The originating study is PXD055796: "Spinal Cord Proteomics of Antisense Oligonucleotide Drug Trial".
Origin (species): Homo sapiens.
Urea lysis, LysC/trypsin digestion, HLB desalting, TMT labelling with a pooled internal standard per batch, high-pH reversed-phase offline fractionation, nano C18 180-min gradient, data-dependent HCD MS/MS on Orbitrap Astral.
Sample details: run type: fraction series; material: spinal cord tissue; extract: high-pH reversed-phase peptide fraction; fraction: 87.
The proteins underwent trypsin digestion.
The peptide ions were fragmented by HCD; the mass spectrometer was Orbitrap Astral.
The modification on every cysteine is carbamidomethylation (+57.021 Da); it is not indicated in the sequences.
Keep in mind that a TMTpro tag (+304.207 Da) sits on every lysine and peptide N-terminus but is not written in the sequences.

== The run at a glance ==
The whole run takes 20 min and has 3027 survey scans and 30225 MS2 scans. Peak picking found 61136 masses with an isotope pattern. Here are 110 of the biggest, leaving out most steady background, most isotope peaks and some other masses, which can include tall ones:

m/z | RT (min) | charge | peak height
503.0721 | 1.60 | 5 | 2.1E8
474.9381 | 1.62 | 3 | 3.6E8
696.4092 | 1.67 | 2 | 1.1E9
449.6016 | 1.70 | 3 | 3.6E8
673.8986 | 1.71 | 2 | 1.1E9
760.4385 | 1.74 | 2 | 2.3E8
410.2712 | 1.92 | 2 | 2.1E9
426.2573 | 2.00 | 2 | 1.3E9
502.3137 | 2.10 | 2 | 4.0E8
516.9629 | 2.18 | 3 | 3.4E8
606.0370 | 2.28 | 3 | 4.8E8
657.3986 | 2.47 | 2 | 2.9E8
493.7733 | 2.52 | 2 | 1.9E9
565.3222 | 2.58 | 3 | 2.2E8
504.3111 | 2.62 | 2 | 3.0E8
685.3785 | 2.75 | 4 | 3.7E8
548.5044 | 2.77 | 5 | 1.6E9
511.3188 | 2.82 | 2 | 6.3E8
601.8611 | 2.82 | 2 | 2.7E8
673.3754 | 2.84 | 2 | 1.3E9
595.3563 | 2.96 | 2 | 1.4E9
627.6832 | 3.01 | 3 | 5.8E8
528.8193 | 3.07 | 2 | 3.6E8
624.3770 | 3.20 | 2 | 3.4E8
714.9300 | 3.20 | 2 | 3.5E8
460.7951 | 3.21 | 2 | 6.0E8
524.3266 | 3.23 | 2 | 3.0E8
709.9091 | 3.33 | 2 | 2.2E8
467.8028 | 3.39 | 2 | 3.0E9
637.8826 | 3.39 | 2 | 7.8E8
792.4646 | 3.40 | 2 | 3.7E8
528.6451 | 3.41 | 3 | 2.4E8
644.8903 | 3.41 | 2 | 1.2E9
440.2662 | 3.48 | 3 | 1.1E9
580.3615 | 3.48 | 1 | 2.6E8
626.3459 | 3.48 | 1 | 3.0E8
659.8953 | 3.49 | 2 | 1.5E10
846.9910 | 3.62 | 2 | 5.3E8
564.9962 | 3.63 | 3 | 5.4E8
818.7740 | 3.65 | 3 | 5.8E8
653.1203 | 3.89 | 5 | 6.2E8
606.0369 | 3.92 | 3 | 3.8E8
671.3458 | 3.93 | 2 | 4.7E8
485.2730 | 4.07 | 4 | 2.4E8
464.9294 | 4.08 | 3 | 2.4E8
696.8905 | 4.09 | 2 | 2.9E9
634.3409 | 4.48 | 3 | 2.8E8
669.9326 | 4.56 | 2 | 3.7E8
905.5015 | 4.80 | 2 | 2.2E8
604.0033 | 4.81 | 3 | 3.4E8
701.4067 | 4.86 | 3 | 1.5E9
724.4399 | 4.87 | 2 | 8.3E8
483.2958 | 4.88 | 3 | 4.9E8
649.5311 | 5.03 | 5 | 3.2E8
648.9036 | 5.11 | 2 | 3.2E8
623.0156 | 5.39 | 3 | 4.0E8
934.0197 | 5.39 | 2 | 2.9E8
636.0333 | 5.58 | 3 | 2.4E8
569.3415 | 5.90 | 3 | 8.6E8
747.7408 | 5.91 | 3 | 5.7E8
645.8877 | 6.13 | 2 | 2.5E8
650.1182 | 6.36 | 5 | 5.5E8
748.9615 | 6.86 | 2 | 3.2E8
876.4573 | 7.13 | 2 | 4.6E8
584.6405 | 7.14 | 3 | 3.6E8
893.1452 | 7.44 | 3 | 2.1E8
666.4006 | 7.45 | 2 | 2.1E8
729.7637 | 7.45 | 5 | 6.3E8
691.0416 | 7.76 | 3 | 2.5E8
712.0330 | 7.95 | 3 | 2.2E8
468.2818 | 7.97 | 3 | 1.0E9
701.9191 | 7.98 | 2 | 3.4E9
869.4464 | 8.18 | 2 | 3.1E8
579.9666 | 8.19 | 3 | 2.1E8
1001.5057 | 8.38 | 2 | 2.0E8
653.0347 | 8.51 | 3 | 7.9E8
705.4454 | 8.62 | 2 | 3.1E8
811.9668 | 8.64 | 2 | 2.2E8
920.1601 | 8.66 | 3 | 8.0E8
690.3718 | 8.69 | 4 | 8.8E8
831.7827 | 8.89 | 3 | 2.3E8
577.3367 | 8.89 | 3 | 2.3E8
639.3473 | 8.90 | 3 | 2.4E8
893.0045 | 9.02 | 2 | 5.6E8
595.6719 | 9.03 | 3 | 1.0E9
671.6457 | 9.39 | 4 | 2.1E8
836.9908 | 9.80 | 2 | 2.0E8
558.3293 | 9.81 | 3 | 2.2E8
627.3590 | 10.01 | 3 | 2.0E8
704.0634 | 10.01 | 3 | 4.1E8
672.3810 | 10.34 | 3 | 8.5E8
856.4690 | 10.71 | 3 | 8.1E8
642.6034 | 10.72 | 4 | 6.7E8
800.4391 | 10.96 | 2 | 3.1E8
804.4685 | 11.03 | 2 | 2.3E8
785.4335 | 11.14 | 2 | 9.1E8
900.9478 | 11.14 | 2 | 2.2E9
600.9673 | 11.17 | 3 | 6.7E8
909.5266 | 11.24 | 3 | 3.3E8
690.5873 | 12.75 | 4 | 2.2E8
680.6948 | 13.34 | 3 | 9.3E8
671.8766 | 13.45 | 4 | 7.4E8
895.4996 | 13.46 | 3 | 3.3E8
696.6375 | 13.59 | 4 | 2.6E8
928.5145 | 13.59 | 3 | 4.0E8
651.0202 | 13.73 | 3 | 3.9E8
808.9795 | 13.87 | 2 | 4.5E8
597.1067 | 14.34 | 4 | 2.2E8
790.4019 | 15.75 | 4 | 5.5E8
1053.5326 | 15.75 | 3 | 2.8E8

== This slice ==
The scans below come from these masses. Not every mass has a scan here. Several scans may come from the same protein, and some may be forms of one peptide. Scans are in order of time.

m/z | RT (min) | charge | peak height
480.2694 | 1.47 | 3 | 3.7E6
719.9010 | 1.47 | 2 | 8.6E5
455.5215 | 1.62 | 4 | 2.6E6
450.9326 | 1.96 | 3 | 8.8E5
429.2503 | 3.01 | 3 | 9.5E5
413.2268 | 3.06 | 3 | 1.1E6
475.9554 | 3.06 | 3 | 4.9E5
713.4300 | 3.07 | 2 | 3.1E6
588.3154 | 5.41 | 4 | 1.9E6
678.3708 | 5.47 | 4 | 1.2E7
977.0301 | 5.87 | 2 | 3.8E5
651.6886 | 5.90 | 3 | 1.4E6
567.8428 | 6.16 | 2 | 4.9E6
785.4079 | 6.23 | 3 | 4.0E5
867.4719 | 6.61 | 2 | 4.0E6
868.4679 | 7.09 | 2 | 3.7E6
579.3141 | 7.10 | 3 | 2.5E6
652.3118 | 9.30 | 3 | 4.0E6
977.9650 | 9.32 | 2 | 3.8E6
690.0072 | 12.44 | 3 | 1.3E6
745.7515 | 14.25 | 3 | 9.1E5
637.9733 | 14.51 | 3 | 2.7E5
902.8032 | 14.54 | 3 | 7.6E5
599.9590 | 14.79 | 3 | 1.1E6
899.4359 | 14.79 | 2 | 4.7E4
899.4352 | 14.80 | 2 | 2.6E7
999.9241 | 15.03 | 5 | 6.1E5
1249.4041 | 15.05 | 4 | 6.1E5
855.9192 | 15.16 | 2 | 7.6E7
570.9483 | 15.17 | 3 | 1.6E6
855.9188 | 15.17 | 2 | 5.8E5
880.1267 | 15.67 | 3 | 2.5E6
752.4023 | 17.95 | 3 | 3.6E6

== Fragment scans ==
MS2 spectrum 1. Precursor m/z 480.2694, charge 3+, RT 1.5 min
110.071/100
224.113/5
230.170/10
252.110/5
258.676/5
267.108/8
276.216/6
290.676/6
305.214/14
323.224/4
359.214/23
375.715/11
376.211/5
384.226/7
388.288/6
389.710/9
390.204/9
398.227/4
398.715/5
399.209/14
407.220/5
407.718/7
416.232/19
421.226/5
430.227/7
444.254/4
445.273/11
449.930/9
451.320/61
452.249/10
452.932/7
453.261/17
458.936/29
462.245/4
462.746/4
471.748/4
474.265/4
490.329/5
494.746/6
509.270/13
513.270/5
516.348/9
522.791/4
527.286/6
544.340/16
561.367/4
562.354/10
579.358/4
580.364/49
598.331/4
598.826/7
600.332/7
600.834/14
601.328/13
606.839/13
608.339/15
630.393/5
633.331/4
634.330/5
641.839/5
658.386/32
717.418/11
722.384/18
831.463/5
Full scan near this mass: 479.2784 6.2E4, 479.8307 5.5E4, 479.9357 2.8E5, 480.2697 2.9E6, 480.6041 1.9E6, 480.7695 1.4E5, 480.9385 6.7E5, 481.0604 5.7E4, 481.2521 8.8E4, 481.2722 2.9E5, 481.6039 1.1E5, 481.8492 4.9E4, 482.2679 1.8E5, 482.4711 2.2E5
Identified fragments: 451.320 = y1 +K, 580.364 = y2 +E, 717.418 = y3 +H, 359.214 = y3++, 831.463 = y4 +N, 416.232 = y4++, 452.249 = b1 +M[Oxidation], 509.270 = b2 +G, 608.339 = b3 +V, 722.384 = b4 +N, 430.227 = b5++ +H, 494.746 = b6++ +E, 562.354 = y2-H2O, 407.718 = y4-NH3++, 445.273 = b2-CH4SO, 544.340 = b3-CH4SO, 658.386 = b4-CH4SO, 458.936 = p-CH4SO+++, 474.265 = p-H2O+++, 224.113 = internal NH-CO, 252.110 = internal NH, 267.108 = internal HE, 110.071 = Imm-H, 305.214 = intact tag
ID: M[Oxidation]GVNHEK
P(correct): 99%
From: Glyceraldehyde-3-phosphate dehydrogenase (GAPDH, P04406)

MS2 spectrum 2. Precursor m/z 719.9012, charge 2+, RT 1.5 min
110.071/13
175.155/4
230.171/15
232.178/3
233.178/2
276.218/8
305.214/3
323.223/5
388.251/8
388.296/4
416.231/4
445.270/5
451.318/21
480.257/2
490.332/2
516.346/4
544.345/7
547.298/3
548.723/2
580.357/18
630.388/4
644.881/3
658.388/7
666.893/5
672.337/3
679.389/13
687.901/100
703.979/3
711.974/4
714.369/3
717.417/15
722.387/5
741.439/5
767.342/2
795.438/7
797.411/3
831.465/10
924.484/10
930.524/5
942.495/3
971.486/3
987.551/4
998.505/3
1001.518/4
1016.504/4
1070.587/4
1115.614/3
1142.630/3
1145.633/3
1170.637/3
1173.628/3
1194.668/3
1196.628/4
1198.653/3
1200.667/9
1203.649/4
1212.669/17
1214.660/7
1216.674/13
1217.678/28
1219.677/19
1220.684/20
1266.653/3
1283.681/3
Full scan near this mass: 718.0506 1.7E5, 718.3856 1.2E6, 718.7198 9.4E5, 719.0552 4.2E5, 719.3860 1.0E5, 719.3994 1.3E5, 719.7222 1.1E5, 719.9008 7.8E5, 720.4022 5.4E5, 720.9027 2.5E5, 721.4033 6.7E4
Same neutral mass as scan 1, at another charge and at about the same time. Shared peaks include that scan's b4, y1, y2, y3, y4 and y4++.
Identified fragments: 451.318 = y1 +K, 580.357 = y2 +E, 717.417 = y3 +H, 831.465 = y4 +N, 416.231 = y4++, 930.524 = y5 +V, 987.551 = y6 +G, 722.387 = b4, 445.270 = b2-CH4SO, 795.438 = b5-CH4SO, 924.484 = b6-CH4SO, 687.901 = p-CH4SO++, 110.071 = Imm-H, 305.214 = intact tag
ID: M[Oxidation]GVNHEK
P(correct): 99%
From: Glyceraldehyde-3-phosphate dehydrogenase (GAPDH, P04406)

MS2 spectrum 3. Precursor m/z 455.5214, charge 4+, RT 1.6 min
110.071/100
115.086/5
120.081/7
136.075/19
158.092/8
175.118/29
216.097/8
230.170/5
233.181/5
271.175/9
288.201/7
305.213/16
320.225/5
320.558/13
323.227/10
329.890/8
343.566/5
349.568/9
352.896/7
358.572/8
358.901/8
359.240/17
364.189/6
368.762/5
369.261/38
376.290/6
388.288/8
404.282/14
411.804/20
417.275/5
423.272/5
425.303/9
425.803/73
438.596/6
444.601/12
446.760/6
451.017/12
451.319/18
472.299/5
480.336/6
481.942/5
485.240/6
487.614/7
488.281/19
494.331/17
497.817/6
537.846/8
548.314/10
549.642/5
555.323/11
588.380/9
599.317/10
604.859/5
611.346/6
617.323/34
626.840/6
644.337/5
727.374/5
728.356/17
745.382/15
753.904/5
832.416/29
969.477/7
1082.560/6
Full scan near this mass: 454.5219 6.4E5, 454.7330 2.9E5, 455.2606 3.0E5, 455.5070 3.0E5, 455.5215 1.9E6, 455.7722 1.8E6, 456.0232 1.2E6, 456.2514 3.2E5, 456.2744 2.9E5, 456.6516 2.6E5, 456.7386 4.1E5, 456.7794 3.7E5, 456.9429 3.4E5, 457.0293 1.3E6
Identified fragments: 175.118 = y1 +R, 288.201 = y2 +L, 359.240 = y3 +A, 488.281 = y4 +E, 617.323 = y5 +E, 745.382 = y6 +Q, 832.416 = y7 +S, 969.477 = y8 +H, 485.240 = y8++, 1082.560 = y9 +I, 369.261 = b1++ +K, 425.803 = b2++ +I, 494.331 = b3++ +H, 329.890 = b3+++, 537.846 = b4++ +S, 358.901 = b4+++, 444.601 = b6+++ +QE, 487.614 = b7+++ +E, 158.092 = y1-NH3, 271.175 = y2-NH3, 599.317 = y5-H2O, 727.374 = y6-H2O, 728.356 = y6-NH3, 364.189 = y6-H2O++, 451.017 = p-H2O++++, 216.097 = internal SQ, 110.071 = Imm-H, 305.213 = intact tag
ID: KIHSQEEALR
P(correct): 99%
From: Pyridoxal kinase (PDXK, O00764)

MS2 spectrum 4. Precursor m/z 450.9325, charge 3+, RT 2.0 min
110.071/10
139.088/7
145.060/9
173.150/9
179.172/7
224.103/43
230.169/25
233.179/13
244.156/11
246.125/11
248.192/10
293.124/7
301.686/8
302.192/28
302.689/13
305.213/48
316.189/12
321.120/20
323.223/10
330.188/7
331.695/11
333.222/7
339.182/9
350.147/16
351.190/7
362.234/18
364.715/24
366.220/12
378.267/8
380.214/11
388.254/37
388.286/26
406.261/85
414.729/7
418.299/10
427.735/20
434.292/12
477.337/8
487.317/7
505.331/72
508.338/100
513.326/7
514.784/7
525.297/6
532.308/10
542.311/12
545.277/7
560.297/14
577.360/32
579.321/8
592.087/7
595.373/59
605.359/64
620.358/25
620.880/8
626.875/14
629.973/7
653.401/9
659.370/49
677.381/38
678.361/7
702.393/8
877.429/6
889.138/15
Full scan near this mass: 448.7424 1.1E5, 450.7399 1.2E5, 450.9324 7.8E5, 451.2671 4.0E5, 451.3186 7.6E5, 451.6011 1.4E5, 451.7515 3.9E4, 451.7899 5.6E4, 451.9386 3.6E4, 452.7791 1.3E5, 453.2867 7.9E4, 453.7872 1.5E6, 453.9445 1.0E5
Identified fragments: 508.338 = y2 +GK, 577.360 = y3 +S[Dehydrated], 366.220 = y5++ +GP, 406.261 = b1 +T, 505.331 = b2 +V, 620.358 = b3 +D, 677.381 = b4 +G, 434.292 = y1-NH3, 414.729 = y6-H2O++, 487.317 = b2-H2O, 659.370 = b4-H2O, 378.267 = a1, 477.337 = a2, 224.103 = internal GPS[Dehydrated], 305.213 = intact tag
ID: TVDGPS[Dehydrated]GK
P(correct): 60%
Could also be: TVD[Dehydrated]GPSGK 10%
Too few site-determining ions to place the modification firmly.
From: Glyceraldehyde-3-phosphate dehydrogenase (GAPDH, P04406), if the peptide is right

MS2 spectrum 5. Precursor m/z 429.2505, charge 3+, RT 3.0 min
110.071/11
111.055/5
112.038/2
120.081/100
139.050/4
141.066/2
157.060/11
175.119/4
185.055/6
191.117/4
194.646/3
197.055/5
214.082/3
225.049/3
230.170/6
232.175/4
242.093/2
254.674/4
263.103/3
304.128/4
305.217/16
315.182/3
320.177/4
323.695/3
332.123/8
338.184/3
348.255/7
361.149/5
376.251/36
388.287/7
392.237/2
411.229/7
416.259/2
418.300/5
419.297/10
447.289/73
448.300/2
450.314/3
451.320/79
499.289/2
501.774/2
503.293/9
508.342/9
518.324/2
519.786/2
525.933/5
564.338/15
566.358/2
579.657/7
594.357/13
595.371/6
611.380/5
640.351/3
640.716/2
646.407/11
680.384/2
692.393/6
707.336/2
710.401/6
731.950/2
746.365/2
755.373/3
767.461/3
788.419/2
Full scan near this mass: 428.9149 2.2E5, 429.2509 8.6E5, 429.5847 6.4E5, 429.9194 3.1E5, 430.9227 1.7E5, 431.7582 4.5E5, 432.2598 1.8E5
Identified fragments: 451.320 = y1 +K, 508.342 = y2 +G, 254.674 = y2++, 595.371 = y3 +S, 692.393 = y4 +N[Ammonia-loss], 376.251 = b1 +A, 447.289 = b2 +A, 594.357 = b3 +F, 338.184 = y4-NH3++, 411.229 = y5-H2O++, 348.255 = a1, 419.297 = a2, 566.358 = a3, 157.060 = internal N[Ammonia-loss]S-CO, 185.055 = internal N[Ammonia-loss]S, 332.123 = internal FN[Ammonia-loss]S, 120.081 = Imm-F, 305.217 = intact tag
ID: AAFN[Ammonia-loss]SGK
P(correct): 90%
From: Glyceraldehyde-3-phosphate dehydrogenase (GAPDH, P04406)

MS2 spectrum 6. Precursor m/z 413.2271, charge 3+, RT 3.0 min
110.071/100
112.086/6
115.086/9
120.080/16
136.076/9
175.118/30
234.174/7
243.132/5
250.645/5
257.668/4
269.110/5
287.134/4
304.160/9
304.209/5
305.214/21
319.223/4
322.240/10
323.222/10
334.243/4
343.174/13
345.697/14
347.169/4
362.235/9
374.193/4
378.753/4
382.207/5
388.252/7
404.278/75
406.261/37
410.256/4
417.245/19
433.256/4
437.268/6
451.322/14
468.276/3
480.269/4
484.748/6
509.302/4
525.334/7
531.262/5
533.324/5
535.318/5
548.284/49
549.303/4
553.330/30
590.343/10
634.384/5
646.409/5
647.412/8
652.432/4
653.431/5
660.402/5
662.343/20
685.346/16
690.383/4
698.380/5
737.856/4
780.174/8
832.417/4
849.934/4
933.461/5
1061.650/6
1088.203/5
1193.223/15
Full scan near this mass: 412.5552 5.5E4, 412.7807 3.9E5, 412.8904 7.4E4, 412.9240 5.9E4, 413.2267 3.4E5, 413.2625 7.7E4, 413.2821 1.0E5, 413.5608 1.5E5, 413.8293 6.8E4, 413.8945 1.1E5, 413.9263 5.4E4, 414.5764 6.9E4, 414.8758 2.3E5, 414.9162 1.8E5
Identified fragments: 175.118 = y1 +R, 304.160 = y2 +E, 417.245 = y3 +L, 548.284 = y4 +M, 685.346 = y5 +H, 343.174 = y5++, 832.417 = y6 +F, 406.261 = b1 +T, 553.330 = b2 +F, 690.383 = b3 +H, 345.697 = b3++, 287.134 = y2-NH3, 531.262 = y4-NH3, 535.318 = b2-H2O, 525.334 = a2, 243.132 = internal LE, 110.071 = Imm-H, 112.086 = Imm-R-NH3, 120.080 = Imm-F, 305.214 = intact tag
ID: TFHMLER
P(correct): 99%
From: Acidic fibroblast growth factor intracellular-binding protein (FIBP, O43427)

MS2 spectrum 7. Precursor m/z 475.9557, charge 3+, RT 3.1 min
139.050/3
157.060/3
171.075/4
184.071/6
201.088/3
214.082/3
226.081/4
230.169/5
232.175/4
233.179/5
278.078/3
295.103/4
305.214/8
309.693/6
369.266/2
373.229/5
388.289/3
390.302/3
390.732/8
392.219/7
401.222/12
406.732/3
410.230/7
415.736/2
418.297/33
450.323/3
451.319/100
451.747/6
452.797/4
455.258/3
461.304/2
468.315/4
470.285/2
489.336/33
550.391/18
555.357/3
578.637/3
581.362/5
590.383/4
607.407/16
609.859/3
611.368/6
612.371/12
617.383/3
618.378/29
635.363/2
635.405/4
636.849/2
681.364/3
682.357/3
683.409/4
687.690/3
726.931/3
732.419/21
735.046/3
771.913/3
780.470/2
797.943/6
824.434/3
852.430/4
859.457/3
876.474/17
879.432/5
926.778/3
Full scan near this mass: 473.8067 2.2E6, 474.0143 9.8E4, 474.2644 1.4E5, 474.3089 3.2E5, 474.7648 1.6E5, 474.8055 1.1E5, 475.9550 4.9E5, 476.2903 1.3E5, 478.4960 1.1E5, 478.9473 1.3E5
Identified fragments: 451.319 = y1 +K, 550.391 = y2 +V, 607.407 = y3 +G, 418.297 = b1 +L, 489.336 = b2 +A, 618.378 = b3 +E, 732.419 = b4 +N, 876.474 = b6 +SG, 859.457 = b6-NH3, 390.302 = a1, 590.383 = a3, 470.285 = p-NH3+++, 201.088 = internal AE, 305.214 = intact tag
ID: LAENSGVK
P(correct): 99%
From: T-complex protein 1 subunit theta (CCT8, P50990)

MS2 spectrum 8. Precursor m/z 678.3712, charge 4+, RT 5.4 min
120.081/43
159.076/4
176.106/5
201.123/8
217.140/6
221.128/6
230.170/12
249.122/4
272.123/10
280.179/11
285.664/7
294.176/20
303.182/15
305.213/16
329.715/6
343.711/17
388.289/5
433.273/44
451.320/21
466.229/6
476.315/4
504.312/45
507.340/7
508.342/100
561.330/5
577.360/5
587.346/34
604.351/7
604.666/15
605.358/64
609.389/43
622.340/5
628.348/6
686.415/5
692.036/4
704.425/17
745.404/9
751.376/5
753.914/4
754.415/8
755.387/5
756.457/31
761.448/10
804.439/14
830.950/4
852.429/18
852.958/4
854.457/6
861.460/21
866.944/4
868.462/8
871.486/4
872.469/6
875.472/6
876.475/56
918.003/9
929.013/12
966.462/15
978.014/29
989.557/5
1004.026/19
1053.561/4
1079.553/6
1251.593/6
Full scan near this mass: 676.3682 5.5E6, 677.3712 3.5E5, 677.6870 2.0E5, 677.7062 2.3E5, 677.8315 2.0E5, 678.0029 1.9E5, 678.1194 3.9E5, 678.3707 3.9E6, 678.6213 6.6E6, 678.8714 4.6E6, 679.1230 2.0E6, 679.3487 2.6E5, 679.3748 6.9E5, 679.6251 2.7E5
Identified fragments: -
ID: unidentified

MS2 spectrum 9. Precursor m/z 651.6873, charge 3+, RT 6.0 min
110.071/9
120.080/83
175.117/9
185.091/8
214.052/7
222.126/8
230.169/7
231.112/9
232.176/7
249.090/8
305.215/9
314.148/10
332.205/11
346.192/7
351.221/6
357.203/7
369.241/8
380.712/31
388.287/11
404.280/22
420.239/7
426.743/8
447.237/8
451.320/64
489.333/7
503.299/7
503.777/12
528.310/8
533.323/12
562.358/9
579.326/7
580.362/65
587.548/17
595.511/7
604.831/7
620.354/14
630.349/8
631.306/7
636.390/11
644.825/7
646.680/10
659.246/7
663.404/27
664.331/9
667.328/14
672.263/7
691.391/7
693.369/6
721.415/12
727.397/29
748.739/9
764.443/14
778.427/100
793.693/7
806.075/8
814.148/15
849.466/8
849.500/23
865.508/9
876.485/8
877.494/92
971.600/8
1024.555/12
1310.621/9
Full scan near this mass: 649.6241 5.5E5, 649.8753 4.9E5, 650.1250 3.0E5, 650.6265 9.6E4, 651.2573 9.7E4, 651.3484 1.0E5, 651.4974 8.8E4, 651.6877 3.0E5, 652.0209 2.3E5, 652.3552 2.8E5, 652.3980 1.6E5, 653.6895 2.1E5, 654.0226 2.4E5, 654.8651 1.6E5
Identified fragments: 451.320 = y1 +K, 580.362 = y2 +E, 727.397 = y3 +M[Oxidation], 404.280 = b1 +V, 533.323 = b2 +E, 620.354 = b3 +S, 721.415 = b4 +T, 778.427 = b5 +G, 877.494 = b6 +V, 1024.555 = b7 +F, 562.358 = y2-H2O, 764.443 = y4-CH4SO, 849.500 = a6, 249.090 = internal TM[Oxidation], 120.080 = Imm-F, 305.215 = intact tag
ID: VESTGVFTTM[Oxidation]EK
P(correct): 99%
From: Glyceraldehyde-3-phosphate dehydrogenase (GAPDH, P04406)

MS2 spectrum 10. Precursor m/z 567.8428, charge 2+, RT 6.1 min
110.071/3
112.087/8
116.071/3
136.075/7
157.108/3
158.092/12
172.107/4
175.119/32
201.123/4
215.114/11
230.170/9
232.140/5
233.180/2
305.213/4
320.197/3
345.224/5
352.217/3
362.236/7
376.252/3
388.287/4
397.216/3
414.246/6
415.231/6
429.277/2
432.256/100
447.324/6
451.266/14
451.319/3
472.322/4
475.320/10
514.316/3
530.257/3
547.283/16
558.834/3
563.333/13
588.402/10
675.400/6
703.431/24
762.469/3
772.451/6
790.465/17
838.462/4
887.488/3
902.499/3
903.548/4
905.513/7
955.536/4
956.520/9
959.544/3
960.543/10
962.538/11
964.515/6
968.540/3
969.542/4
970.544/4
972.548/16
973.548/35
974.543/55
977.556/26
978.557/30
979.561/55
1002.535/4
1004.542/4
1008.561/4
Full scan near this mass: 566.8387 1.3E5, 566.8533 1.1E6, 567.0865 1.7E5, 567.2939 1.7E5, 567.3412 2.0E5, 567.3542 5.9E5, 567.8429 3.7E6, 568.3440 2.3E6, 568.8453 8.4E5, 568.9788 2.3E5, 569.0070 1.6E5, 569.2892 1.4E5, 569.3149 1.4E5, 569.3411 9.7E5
Identified fragments: 175.119 = y1 +R, 232.140 = y2 +G, 432.256 = y4 +VT, 547.283 = y5 +D, 376.252 = b1 +A, 588.402 = b3 +LV, 703.431 = b4 +D, 903.548 = b6 +VT, 157.108 = y1-H2O, 158.092 = y1-NH3, 215.114 = y2-NH3, 414.246 = y4-H2O, 415.231 = y4-NH3, 530.257 = y5-NH3, 558.834 = p-H2O++, 112.087 = Imm-R-NH3, 305.213 = intact tag
ID: ALVDVTGR
P(correct): 95%
From: Protein APCDD1-like (APCDD1L, Q8NCL9)

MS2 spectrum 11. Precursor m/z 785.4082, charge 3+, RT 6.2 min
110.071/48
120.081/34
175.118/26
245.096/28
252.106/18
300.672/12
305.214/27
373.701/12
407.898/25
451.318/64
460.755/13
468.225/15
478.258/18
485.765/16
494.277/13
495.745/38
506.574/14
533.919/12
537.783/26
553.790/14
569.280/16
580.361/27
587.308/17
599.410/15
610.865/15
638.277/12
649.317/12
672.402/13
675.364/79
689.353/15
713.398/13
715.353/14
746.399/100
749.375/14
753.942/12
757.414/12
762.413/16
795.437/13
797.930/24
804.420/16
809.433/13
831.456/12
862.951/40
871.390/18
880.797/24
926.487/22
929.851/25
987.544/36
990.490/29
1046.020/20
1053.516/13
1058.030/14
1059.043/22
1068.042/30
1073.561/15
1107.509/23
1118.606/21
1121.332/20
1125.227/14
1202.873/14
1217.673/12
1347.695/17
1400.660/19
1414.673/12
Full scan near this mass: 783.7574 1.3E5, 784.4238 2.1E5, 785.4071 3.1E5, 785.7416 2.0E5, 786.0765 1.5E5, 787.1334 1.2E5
Against scan 2, this peptide measures about 915.41 Da heavier. Shared peaks include scan 2's y1, y2, y4 and y6.
Identified fragments: 451.318 = y1 +K, 580.361 = y2 +E, 831.456 = y4 +NH, 987.544 = y6 +GV, 494.277 = y6++, 1118.606 = y7 +M, 1217.673 = y8 +V, 675.364 = b4, 746.399 = b5 +A, 990.490 = b7 +PM[Oxidation], 485.765 = y6-NH3++, 1347.695 = y9-NH3, 926.487 = b7-CH4SO, 1073.561 = b8-CH4SO, 110.071 = Imm-H, 120.081 = Imm-F, 305.214 = intact tag
ID: PSADAPM[Oxidation]FVMGVNHEK
P(correct): 85%
Could also be: PSADAP[Oxidation]MFVMGVNHEK 15%
Too few site-determining ions to place the modification firmly.
From: Glyceraldehyde-3-phosphate dehydrogenase (GAPDH, P04406)

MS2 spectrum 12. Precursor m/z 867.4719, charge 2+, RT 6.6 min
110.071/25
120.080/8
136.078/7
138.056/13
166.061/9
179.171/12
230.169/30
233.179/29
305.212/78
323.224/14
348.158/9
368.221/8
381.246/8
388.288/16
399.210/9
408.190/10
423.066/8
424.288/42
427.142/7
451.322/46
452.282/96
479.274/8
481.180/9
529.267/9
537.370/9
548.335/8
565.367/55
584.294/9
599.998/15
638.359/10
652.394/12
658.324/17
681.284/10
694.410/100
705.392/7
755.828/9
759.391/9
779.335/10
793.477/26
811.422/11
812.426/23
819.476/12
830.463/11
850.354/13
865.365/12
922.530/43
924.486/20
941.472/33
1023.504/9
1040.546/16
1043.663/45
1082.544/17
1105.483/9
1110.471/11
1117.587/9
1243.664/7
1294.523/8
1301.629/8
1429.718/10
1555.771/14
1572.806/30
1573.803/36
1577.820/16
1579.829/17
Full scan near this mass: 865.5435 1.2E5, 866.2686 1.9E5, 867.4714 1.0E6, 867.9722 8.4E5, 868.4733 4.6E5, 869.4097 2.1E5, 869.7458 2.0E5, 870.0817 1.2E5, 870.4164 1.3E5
Identified fragments: 451.322 = y1 +K, 565.367 = y2 +N, 1082.544 = y7, 652.394 = b3 +VTF, 548.335 = y2-NH3, 120.080 = Imm-F, 305.212 = intact tag
ID: VTFDAEAMNK
P(correct): 90%
From: Telomerase-binding protein EST1A (SMG6, Q86US8)

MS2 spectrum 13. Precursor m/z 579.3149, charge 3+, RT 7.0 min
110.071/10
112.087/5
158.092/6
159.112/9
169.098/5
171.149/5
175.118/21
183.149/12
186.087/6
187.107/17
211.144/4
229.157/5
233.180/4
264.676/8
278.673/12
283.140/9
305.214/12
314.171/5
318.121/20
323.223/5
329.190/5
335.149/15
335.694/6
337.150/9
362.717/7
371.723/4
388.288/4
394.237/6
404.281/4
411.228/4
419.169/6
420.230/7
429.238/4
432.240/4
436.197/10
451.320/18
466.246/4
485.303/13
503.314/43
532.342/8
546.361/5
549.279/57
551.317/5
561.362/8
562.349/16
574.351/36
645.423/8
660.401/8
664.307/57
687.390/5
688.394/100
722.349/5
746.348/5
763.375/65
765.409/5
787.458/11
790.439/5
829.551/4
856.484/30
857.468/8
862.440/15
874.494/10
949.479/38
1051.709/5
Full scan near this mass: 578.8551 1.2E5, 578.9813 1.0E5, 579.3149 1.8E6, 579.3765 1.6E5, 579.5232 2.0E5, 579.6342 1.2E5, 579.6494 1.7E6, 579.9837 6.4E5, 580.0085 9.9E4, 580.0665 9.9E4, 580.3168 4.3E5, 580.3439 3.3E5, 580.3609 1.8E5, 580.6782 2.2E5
Identified fragments: 175.118 = y1 +R, 335.149 = y2 +C, 436.197 = y3 +T, 549.279 = y4 +L, 664.307 = y5 +D, 763.375 = y6 +V, 862.440 = y7 +V, 949.479 = y8 +S, 503.314 = b2 +PT, 574.351 = b3 +A, 688.394 = b4 +N, 787.458 = b5 +V, 874.494 = b6 +S, 158.092 = y1-NH3, 318.121 = y2-NH3, 419.169 = y3-NH3, 746.348 = y6-NH3, 485.303 = b2-H2O, 856.484 = b6-H2O, 857.468 = b6-NH3, 546.361 = a3, 660.401 = a4, 159.112 = internal VS-CO, 169.098 = internal VS-H2O, 186.087 = internal AN, 187.107 = internal VS, 314.171 = internal VVD, 112.087 = Imm-R-NH3, 305.214 = intact tag
ID: PTANVSVVDLTCR
P(correct): 99%
From: Glyceraldehyde-3-phosphate dehydrogenase (GAPDH, P04406)

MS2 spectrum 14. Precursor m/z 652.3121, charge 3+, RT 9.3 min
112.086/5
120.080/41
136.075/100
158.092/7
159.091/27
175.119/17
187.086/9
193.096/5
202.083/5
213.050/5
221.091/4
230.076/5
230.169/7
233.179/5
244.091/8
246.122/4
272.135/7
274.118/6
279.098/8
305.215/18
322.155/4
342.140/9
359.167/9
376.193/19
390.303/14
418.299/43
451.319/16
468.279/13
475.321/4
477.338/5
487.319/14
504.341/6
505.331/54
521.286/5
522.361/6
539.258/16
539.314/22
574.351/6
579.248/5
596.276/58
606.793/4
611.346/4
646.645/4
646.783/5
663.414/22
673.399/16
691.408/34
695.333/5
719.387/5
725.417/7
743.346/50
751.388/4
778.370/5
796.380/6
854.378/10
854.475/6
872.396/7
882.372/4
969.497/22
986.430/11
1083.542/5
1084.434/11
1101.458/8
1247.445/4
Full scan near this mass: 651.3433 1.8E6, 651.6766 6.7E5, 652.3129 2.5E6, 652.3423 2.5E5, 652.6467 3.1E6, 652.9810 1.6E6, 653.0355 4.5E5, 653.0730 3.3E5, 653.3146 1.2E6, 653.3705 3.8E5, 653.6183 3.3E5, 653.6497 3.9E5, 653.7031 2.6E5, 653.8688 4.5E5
Identified fragments: 175.119 = y1 +R, 376.193 = y3 +SN, 539.258 = y4 +Y, 596.276 = y5 +G, 743.346 = y6 +F, 872.396 = y7 +E, 986.430 = y8 +N, 1101.458 = y9 +D, 418.299 = b1 +I, 505.331 = b2 +S, 691.408 = b3 +W, 854.475 = b4 +Y, 969.497 = b5 +D, 1083.542 = b6 +N, 158.092 = y1-NH3, 272.135 = y2-NH3, 359.167 = y3-NH3, 579.248 = y5-NH3, 854.378 = y7-H2O, 1084.434 = y9-NH3, 487.319 = b2-H2O, 673.399 = b3-H2O, 390.303 = a1, 477.338 = a2, 663.414 = a3, 646.645 = p-NH3+++, 193.096 = internal GY-CO, 202.083 = internal SN, 221.091 = internal GY, 230.076 = internal DN, 244.091 = internal NE, 246.122 = internal SW-CO, 274.118 = internal SW, 279.098 = internal YD, 112.086 = Imm-R-NH3, 120.080 = Imm-F, 136.075 = Imm-Y, 159.091 = Imm-W, 305.215 = intact tag
ID: ISWYDNEFGYSNR
P(correct): 99%
From: Glyceraldehyde-3-phosphate dehydrogenase (GAPDH, P04406)

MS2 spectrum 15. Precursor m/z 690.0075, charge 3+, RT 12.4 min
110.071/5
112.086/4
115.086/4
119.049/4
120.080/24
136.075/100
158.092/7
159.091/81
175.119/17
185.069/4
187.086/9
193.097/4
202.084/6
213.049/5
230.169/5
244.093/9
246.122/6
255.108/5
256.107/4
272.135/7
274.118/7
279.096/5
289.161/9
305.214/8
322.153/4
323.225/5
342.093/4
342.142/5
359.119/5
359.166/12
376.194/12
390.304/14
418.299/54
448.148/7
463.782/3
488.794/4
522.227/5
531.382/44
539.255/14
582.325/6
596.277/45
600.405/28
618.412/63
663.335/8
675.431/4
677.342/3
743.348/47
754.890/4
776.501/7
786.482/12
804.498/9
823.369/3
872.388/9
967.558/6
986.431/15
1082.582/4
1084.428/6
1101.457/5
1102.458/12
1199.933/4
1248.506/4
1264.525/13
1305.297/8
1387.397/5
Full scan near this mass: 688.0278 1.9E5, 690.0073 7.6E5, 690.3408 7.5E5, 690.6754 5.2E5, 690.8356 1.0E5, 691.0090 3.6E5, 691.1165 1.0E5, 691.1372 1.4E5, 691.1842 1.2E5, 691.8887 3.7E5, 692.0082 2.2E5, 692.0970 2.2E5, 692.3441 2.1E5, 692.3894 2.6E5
Relative to scan 14, the neutral mass is about 113.09 Da heavier. Shared peaks include scan 14's y1, y3, y4, y5, y6, y7, y8 and y9. Moved by the same mass: that scan's b2 to 618.412 (b3 here), b3 to 804.498 (b4 here), b4 to 967.558 (b5 here), b5 to 1082.582 (b6 here).
Identified fragments: 175.119 = y1 +R, 289.161 = y2 +N, 376.194 = y3 +S, 539.255 = y4 +Y, 596.277 = y5 +G, 743.348 = y6 +F, 872.388 = y7 +E, 986.431 = y8 +N, 1101.457 = y9 +D, 1264.525 = y10 +Y, 418.299 = b1 +L, 531.382 = b2 +I, 618.412 = b3 +S, 804.498 = b4 +W, 967.558 = b5 +Y, 1082.582 = b6 +D, 158.092 = y1-NH3, 272.135 = y2-NH3, 359.166 = y3-NH3, 522.227 = y4-NH3, 1084.428 = y9-NH3, 600.405 = b3-H2O, 786.482 = b4-H2O, 390.304 = a1, 776.501 = a4, 244.093 = internal NE, 246.122 = internal SW-CO, 256.107 = internal SW-H2O, 274.118 = internal SW, 279.096 = internal YD, 359.119 = internal DNE, 112.086 = Imm-R-NH3, 120.080 = Imm-F, 136.075 = Imm-Y, 159.091 = Imm-W, 305.214 = intact tag
ID: LISWYDNEFGYSNR
P(correct): 99%
From: Glyceraldehyde-3-phosphate dehydrogenase (GAPDH, P04406)

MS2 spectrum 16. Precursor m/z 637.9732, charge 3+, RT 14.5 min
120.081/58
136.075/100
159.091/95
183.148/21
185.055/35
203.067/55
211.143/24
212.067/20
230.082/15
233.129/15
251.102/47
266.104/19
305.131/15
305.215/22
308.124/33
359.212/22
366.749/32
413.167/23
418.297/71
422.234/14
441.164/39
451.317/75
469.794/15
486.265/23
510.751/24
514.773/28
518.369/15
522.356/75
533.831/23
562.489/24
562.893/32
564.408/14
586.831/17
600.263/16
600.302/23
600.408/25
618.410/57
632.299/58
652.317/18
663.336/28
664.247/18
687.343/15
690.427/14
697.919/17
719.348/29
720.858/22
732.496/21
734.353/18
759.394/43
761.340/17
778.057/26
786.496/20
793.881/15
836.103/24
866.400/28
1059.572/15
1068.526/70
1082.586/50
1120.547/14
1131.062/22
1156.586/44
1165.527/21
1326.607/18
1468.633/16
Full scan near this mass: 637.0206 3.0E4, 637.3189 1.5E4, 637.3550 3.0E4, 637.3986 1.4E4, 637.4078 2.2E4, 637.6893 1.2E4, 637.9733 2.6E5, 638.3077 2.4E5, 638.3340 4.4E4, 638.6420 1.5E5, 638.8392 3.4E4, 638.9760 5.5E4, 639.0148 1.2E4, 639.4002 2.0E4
Against scan 15, this peptide measures about 156.10 Da lighter. The peaks in common include scan 15's b1, b3 and b6.
Identified fragments: 418.297 = b1 +L, 618.410 = b3 +IS, 1082.586 = b6 +WYD, 203.067 = y2-NH3, 600.408 = b3-H2O, 786.496 = b4-H2O, 632.299 = p-NH3+++, 308.124 = internal GYS, 120.081 = Imm-F, 136.075 = Imm-Y, 159.091 = Imm-W, 305.215 = intact tag
ID: LISWYDNEFGYSN
P(correct): 55%
From: Glyceraldehyde-3-phosphate dehydrogenase (GAPDH, P04406), if the peptide is right

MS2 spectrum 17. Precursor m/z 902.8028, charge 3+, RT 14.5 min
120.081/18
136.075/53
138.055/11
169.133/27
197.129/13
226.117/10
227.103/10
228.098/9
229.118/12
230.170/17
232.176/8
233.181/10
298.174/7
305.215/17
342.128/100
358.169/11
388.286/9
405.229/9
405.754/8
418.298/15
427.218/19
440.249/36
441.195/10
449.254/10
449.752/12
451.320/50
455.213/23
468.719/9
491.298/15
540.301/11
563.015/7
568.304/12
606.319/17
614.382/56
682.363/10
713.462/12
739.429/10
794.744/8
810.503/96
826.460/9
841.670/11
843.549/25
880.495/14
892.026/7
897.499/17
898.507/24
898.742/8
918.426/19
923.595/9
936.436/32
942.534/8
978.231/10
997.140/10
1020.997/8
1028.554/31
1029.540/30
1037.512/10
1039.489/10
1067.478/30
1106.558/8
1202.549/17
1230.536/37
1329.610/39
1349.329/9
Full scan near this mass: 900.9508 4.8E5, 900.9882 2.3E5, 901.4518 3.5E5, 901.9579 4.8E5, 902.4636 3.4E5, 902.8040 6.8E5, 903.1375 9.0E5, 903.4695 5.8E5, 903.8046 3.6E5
Identified fragments: 451.320 = y1 +K, 614.382 = y2 +Y, 810.503 = y4 +PV, 405.754 = y4++, 923.595 = y5 +L, 491.298 = b1 +W, 606.319 = b2 +D, 936.436 = b6, 1067.478 = b7 +M, 1230.536 = b8 +Y, 1329.610 = b9 +V, 918.426 = b6-H2O, 1039.489 = a7, 1202.549 = a8, 342.128 = internal PED, 441.195 = internal VPED, 455.213 = internal PEDL, 136.075 = Imm-Y, 305.215 = intact tag
ID: WDGEGSMYVPEDLLPVYK
P(correct): 99%
From: Pyridoxal kinase (PDXK, O00764)

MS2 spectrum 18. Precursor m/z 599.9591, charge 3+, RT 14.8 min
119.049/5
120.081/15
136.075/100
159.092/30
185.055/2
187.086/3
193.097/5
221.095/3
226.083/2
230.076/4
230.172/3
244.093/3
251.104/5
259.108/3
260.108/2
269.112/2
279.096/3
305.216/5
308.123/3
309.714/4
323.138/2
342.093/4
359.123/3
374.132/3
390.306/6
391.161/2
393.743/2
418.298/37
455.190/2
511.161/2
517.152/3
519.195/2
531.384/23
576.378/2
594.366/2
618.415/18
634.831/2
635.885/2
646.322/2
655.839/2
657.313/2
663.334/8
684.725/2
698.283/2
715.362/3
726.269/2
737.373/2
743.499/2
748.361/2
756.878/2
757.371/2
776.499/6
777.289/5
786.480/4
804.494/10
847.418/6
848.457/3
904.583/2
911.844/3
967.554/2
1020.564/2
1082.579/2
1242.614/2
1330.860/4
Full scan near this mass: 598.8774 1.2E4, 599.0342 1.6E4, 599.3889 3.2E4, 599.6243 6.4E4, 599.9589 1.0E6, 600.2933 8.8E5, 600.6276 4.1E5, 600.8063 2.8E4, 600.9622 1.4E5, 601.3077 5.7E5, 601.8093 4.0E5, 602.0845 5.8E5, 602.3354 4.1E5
Compared with scan 15, this peptide measures about 270.15 Da lighter. Recurring here: that scan's b1, b2, b3, b4, b5 and b6. Moved by the same mass: scan 15's y4 to 269.112 (y2 here).
Identified fragments: 269.112 = y2 +YS, 418.298 = b1 +L, 531.384 = b2 +I, 618.415 = b3 +S, 804.494 = b4 +W, 967.554 = b5 +Y, 1082.579 = b6 +D, 251.104 = y2-H2O, 308.123 = y3-H2O, 455.190 = y4-H2O, 698.283 = y6-H2O, 786.480 = b4-H2O, 390.306 = a1, 776.499 = a4, 226.083 = internal NE-H2O, 230.076 = internal DN, 244.093 = internal NE, 279.096 = internal YD, 391.161 = internal NEF, 120.081 = Imm-F, 136.075 = Imm-Y, 159.092 = Imm-W, 305.216 = intact tag
ID: LISWYDNEFGYS
P(correct): 99%
From: Glyceraldehyde-3-phosphate dehydrogenase (GAPDH, P04406)

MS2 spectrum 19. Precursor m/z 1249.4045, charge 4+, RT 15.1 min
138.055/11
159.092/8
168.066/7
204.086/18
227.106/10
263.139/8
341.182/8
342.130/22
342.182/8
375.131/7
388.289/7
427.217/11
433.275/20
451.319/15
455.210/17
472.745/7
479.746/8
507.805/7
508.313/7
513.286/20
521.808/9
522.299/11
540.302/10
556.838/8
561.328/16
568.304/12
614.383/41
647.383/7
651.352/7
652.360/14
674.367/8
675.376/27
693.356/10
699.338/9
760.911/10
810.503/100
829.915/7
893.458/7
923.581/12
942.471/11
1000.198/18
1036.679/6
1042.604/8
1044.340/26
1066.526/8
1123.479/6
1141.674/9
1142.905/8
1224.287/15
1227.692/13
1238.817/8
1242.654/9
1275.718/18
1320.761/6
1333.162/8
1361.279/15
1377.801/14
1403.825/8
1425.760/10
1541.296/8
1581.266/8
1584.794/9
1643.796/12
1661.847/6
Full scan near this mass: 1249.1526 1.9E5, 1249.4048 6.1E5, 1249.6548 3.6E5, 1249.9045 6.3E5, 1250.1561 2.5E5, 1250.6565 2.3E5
Identified fragments: 451.319 = y1 +K, 614.383 = y2 +Y, 810.503 = y4 +PV, 923.581 = y5 +L, 1036.679 = y6 +L, 1377.801 = y9 +PED, 433.275 = b1 +Q, 561.328 = b2 +Q, 675.376 = b3 +N, 647.383 = a3, 342.130 = internal PED, 375.131 = internal VCD, 455.210 = internal PEDL, 159.092 = Imm-W
ID: QQNPRLVYVCDPVLGDKWDGEGSMYVPEDLLPVYK with an M+2 precursor
P(correct): 50%
Could also be: QQN[Deamidated]PRLVYVCDPVLGDKWDGEGSMYVPEDLLPVYK with an M+1 precursor 35%
A deamidated peptide is hard to tell from a heavier isotope of the unmodified one.
From: Pyridoxal kinase (PDXK, O00764)

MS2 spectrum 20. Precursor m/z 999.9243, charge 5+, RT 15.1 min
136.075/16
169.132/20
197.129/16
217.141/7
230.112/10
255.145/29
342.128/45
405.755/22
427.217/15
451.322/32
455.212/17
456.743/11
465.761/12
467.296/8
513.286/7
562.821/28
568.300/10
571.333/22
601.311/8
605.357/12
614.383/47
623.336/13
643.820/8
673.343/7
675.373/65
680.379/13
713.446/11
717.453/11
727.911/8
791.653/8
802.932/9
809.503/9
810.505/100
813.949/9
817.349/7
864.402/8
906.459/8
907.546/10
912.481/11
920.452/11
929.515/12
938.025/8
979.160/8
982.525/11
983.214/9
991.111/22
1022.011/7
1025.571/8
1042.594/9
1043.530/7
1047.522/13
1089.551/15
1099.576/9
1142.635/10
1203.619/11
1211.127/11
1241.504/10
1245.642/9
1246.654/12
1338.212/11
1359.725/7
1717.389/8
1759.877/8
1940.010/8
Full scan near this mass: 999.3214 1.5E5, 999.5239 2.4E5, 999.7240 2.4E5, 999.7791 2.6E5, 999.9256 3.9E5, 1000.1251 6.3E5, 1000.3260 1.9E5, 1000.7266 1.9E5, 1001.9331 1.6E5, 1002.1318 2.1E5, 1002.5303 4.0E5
Identified fragments: 451.322 = y1 +K, 614.383 = y2 +Y, 713.446 = y3 +V, 810.505 = y4 +P, 405.755 = y4++, 929.515 = b5, 1042.594 = b6 +L, 571.333 = b7++ +V, 912.481 = b5-NH3, 456.743 = b5-NH3++, 1025.571 = b6-NH3, 513.286 = b6-NH3++, 562.821 = b7-NH3++, 342.128 = internal PED, 455.212 = internal PEDL, 568.300 = internal PEDLL, 605.357 = internal GDK, 136.075 = Imm-Y
ID: QQN[Deamidated]PRLVYVCDPVLGDKWDGEGSMYVPEDLLPVYK with an M+2 precursor
P(correct): 40%
Could also be: QQ[Deamidated]NPRLVYVCDPVLGDKWDGEGSMYVPEDLLPVYK with an M+2 precursor 10%; Q[Deamidated]QNPRLVYVCDPVLGDKWDGEGSMYVPEDLLPVYK with an M+2 precursor 5%
From: Pyridoxal kinase (PDXK, O00764), if the peptide is right

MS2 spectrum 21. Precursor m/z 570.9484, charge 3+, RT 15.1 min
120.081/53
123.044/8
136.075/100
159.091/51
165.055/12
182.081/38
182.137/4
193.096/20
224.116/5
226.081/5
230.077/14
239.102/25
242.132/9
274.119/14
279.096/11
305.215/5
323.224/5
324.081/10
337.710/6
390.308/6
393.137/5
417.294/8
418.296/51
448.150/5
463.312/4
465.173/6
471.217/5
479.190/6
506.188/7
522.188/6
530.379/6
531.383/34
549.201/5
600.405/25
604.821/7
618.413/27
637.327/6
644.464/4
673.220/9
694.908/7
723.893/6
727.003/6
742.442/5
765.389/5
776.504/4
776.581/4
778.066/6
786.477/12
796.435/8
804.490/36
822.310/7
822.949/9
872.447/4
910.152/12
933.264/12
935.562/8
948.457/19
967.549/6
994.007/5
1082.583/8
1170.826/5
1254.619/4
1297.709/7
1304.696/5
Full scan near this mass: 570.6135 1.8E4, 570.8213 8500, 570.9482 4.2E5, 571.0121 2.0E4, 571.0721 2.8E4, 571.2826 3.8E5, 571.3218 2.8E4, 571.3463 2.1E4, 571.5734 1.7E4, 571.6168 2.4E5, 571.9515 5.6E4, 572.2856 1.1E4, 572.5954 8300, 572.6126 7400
Relative to scan 18, the neutral mass is about 87.03 Da lighter. The peaks in common include that scan's b1, b2, b3, b4, b5 and b6. Shifted by that mass: scan 18's y2 to 182.081 (y1 here).
Identified fragments: 182.081 = y1 +Y, 239.102 = y2 +G, 418.296 = b1 +L, 531.383 = b2 +I, 618.413 = b3 +S, 804.490 = b4 +W, 967.549 = b5 +Y, 1082.583 = b6 +D, 600.405 = b3-H2O, 786.477 = b4-H2O, 390.308 = a1, 230.077 = internal DN, 274.119 = internal SW, 279.096 = internal YD, 393.137 = internal YDN, 465.173 = internal WYD, 506.188 = internal DNEF, 120.081 = Imm-F, 136.075 = Imm-Y, 159.091 = Imm-W, 305.215 = intact tag
ID: LISWYDNEFGY
P(correct): 99%
From: Glyceraldehyde-3-phosphate dehydrogenase (GAPDH, P04406)

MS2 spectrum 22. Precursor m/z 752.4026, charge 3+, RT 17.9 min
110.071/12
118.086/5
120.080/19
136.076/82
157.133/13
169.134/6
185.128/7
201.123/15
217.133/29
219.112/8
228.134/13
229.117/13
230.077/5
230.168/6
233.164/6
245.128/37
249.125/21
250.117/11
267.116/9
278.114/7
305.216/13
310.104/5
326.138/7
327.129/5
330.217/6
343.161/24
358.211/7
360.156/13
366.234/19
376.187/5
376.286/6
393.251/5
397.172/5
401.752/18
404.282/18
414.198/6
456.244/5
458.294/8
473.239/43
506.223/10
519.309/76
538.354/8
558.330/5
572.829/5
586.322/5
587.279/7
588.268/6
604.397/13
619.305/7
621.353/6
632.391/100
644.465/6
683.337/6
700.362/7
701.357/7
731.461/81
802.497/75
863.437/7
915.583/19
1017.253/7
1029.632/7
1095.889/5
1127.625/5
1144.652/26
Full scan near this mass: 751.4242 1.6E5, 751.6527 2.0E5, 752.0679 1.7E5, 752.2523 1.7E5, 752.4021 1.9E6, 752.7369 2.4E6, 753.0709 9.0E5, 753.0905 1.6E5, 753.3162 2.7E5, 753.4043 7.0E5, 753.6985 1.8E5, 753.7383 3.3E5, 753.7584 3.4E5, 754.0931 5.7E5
Identified fragments: 118.086 = y1 +V, 249.125 = y2 +M, 404.282 = b1 +V, 519.309 = b2 +D, 632.391 = b3 +I, 731.461 = b4 +V, 802.497 = b5 +A, 915.583 = b6 +I, 1029.632 = b7 +N, 1144.652 = b8 +D, 1127.625 = b8-NH3, 376.286 = a1, 604.397 = a3, 157.133 = internal AI-CO, 185.128 = internal AI, 201.123 = internal DI-CO, 217.133 = internal PF-CO, 228.134 = internal IN, 229.117 = internal DI, 230.077 = internal ND, 245.128 = internal PF, 250.117 = internal NY-CO, 278.114 = internal NY, 327.129 = internal NDP, 343.161 = internal IND, 358.211 = internal PFI, 360.156 = internal DPF, 376.187 = internal FID, 414.198 = internal AIND, 456.244 = internal IDLN, 473.239 = internal DPFI, 506.223 = internal DLNY, 586.322 = internal PFIDL, 700.362 = internal PFIDLN, 120.080 = Imm-F, 136.076 = Imm-Y, 305.216 = intact tag
ID: VDIVAINDPFIDLNYMV
P(correct): 99%
From: Glyceraldehyde-3-phosphate dehydrogenase (GAPDH, P04406)

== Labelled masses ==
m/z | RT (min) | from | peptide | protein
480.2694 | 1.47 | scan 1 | M[Oxidation]GVNHEK | GAPDH
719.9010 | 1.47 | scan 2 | M[Oxidation]GVNHEK | GAPDH
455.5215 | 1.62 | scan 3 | KIHSQEEALR | PDXK
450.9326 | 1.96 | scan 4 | TVDGPS[Dehydrated]GK (uncertain) | GAPDH, if the peptide is right
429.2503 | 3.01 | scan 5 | AAFN[Ammonia-loss]SGK | GAPDH
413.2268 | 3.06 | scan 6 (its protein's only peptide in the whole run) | TFHMLER | FIBP (rests on one peptide)
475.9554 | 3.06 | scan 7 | LAENSGVK | CCT8
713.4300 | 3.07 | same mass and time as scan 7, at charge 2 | LAENSGVK | CCT8
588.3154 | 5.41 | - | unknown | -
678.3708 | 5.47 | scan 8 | unknown | -
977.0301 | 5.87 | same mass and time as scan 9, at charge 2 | VESTGVFTTM[Oxidation]EK | GAPDH
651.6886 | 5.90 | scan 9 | VESTGVFTTM[Oxidation]EK | GAPDH
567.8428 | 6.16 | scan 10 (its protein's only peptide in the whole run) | ALVDVTGR | APCDD1L (rests on one peptide)
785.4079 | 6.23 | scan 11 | PSADAPM[Oxidation]FVMGVNHEK (site uncertain) | GAPDH
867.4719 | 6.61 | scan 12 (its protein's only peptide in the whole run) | VTFDAEAMNK | SMG6 (rests on one peptide)
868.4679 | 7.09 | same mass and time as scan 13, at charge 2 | PTANVSVVDLTCR | GAPDH
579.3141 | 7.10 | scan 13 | PTANVSVVDLTCR | GAPDH
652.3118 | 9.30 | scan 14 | ISWYDNEFGYSNR | GAPDH
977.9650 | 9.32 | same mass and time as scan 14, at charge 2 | ISWYDNEFGYSNR | GAPDH
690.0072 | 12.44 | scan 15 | LISWYDNEFGYSNR | GAPDH
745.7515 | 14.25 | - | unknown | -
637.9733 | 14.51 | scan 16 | LISWYDNEFGYSN (uncertain) | GAPDH, if the peptide is right
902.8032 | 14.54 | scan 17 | WDGEGSMYVPEDLLPVYK | PDXK
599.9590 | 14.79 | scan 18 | LISWYDNEFGYS | GAPDH
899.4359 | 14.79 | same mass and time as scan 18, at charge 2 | LISWYDNEFGYS | GAPDH
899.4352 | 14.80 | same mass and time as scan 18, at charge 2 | LISWYDNEFGYS | GAPDH
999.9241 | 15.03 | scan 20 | QQN[Deamidated]PRLVYVCDPVLGDKWDGEGSMYVPEDLLPVYK with an M+2 precursor (only a guess) | PDXK, if the peptide is right
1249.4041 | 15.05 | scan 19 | QQNPRLVYVCDPVLGDKWDGEGSMYVPEDLLPVYK with an M+2 precursor (uncertain) | PDXK
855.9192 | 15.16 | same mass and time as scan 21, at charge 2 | LISWYDNEFGY | GAPDH
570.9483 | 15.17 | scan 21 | LISWYDNEFGY | GAPDH
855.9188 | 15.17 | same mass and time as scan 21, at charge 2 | LISWYDNEFGY | GAPDH
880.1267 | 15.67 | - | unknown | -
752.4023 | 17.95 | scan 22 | VDIVAINDPFIDLNYMV | GAPDH

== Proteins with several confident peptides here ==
- Scans 1, 2, 5, 9, 11, 13, 14, 15, 18, 21 and 22: 10 peptides of Glyceraldehyde-3-phosphate dehydrogenase (GAPDH, P04406). These scans cover residues 21-44, 96-107, 124-139, 236-248 and 310-323 of its 335 residues. Scans 4 and 16 may belong here too.
- Scans 3, 17 and 19: 3 peptides of Pyridoxal kinase (PDXK, O00764). These scans cover residues 103-137 and 161-170 of its 312 residues. Scan 20 may belong here too.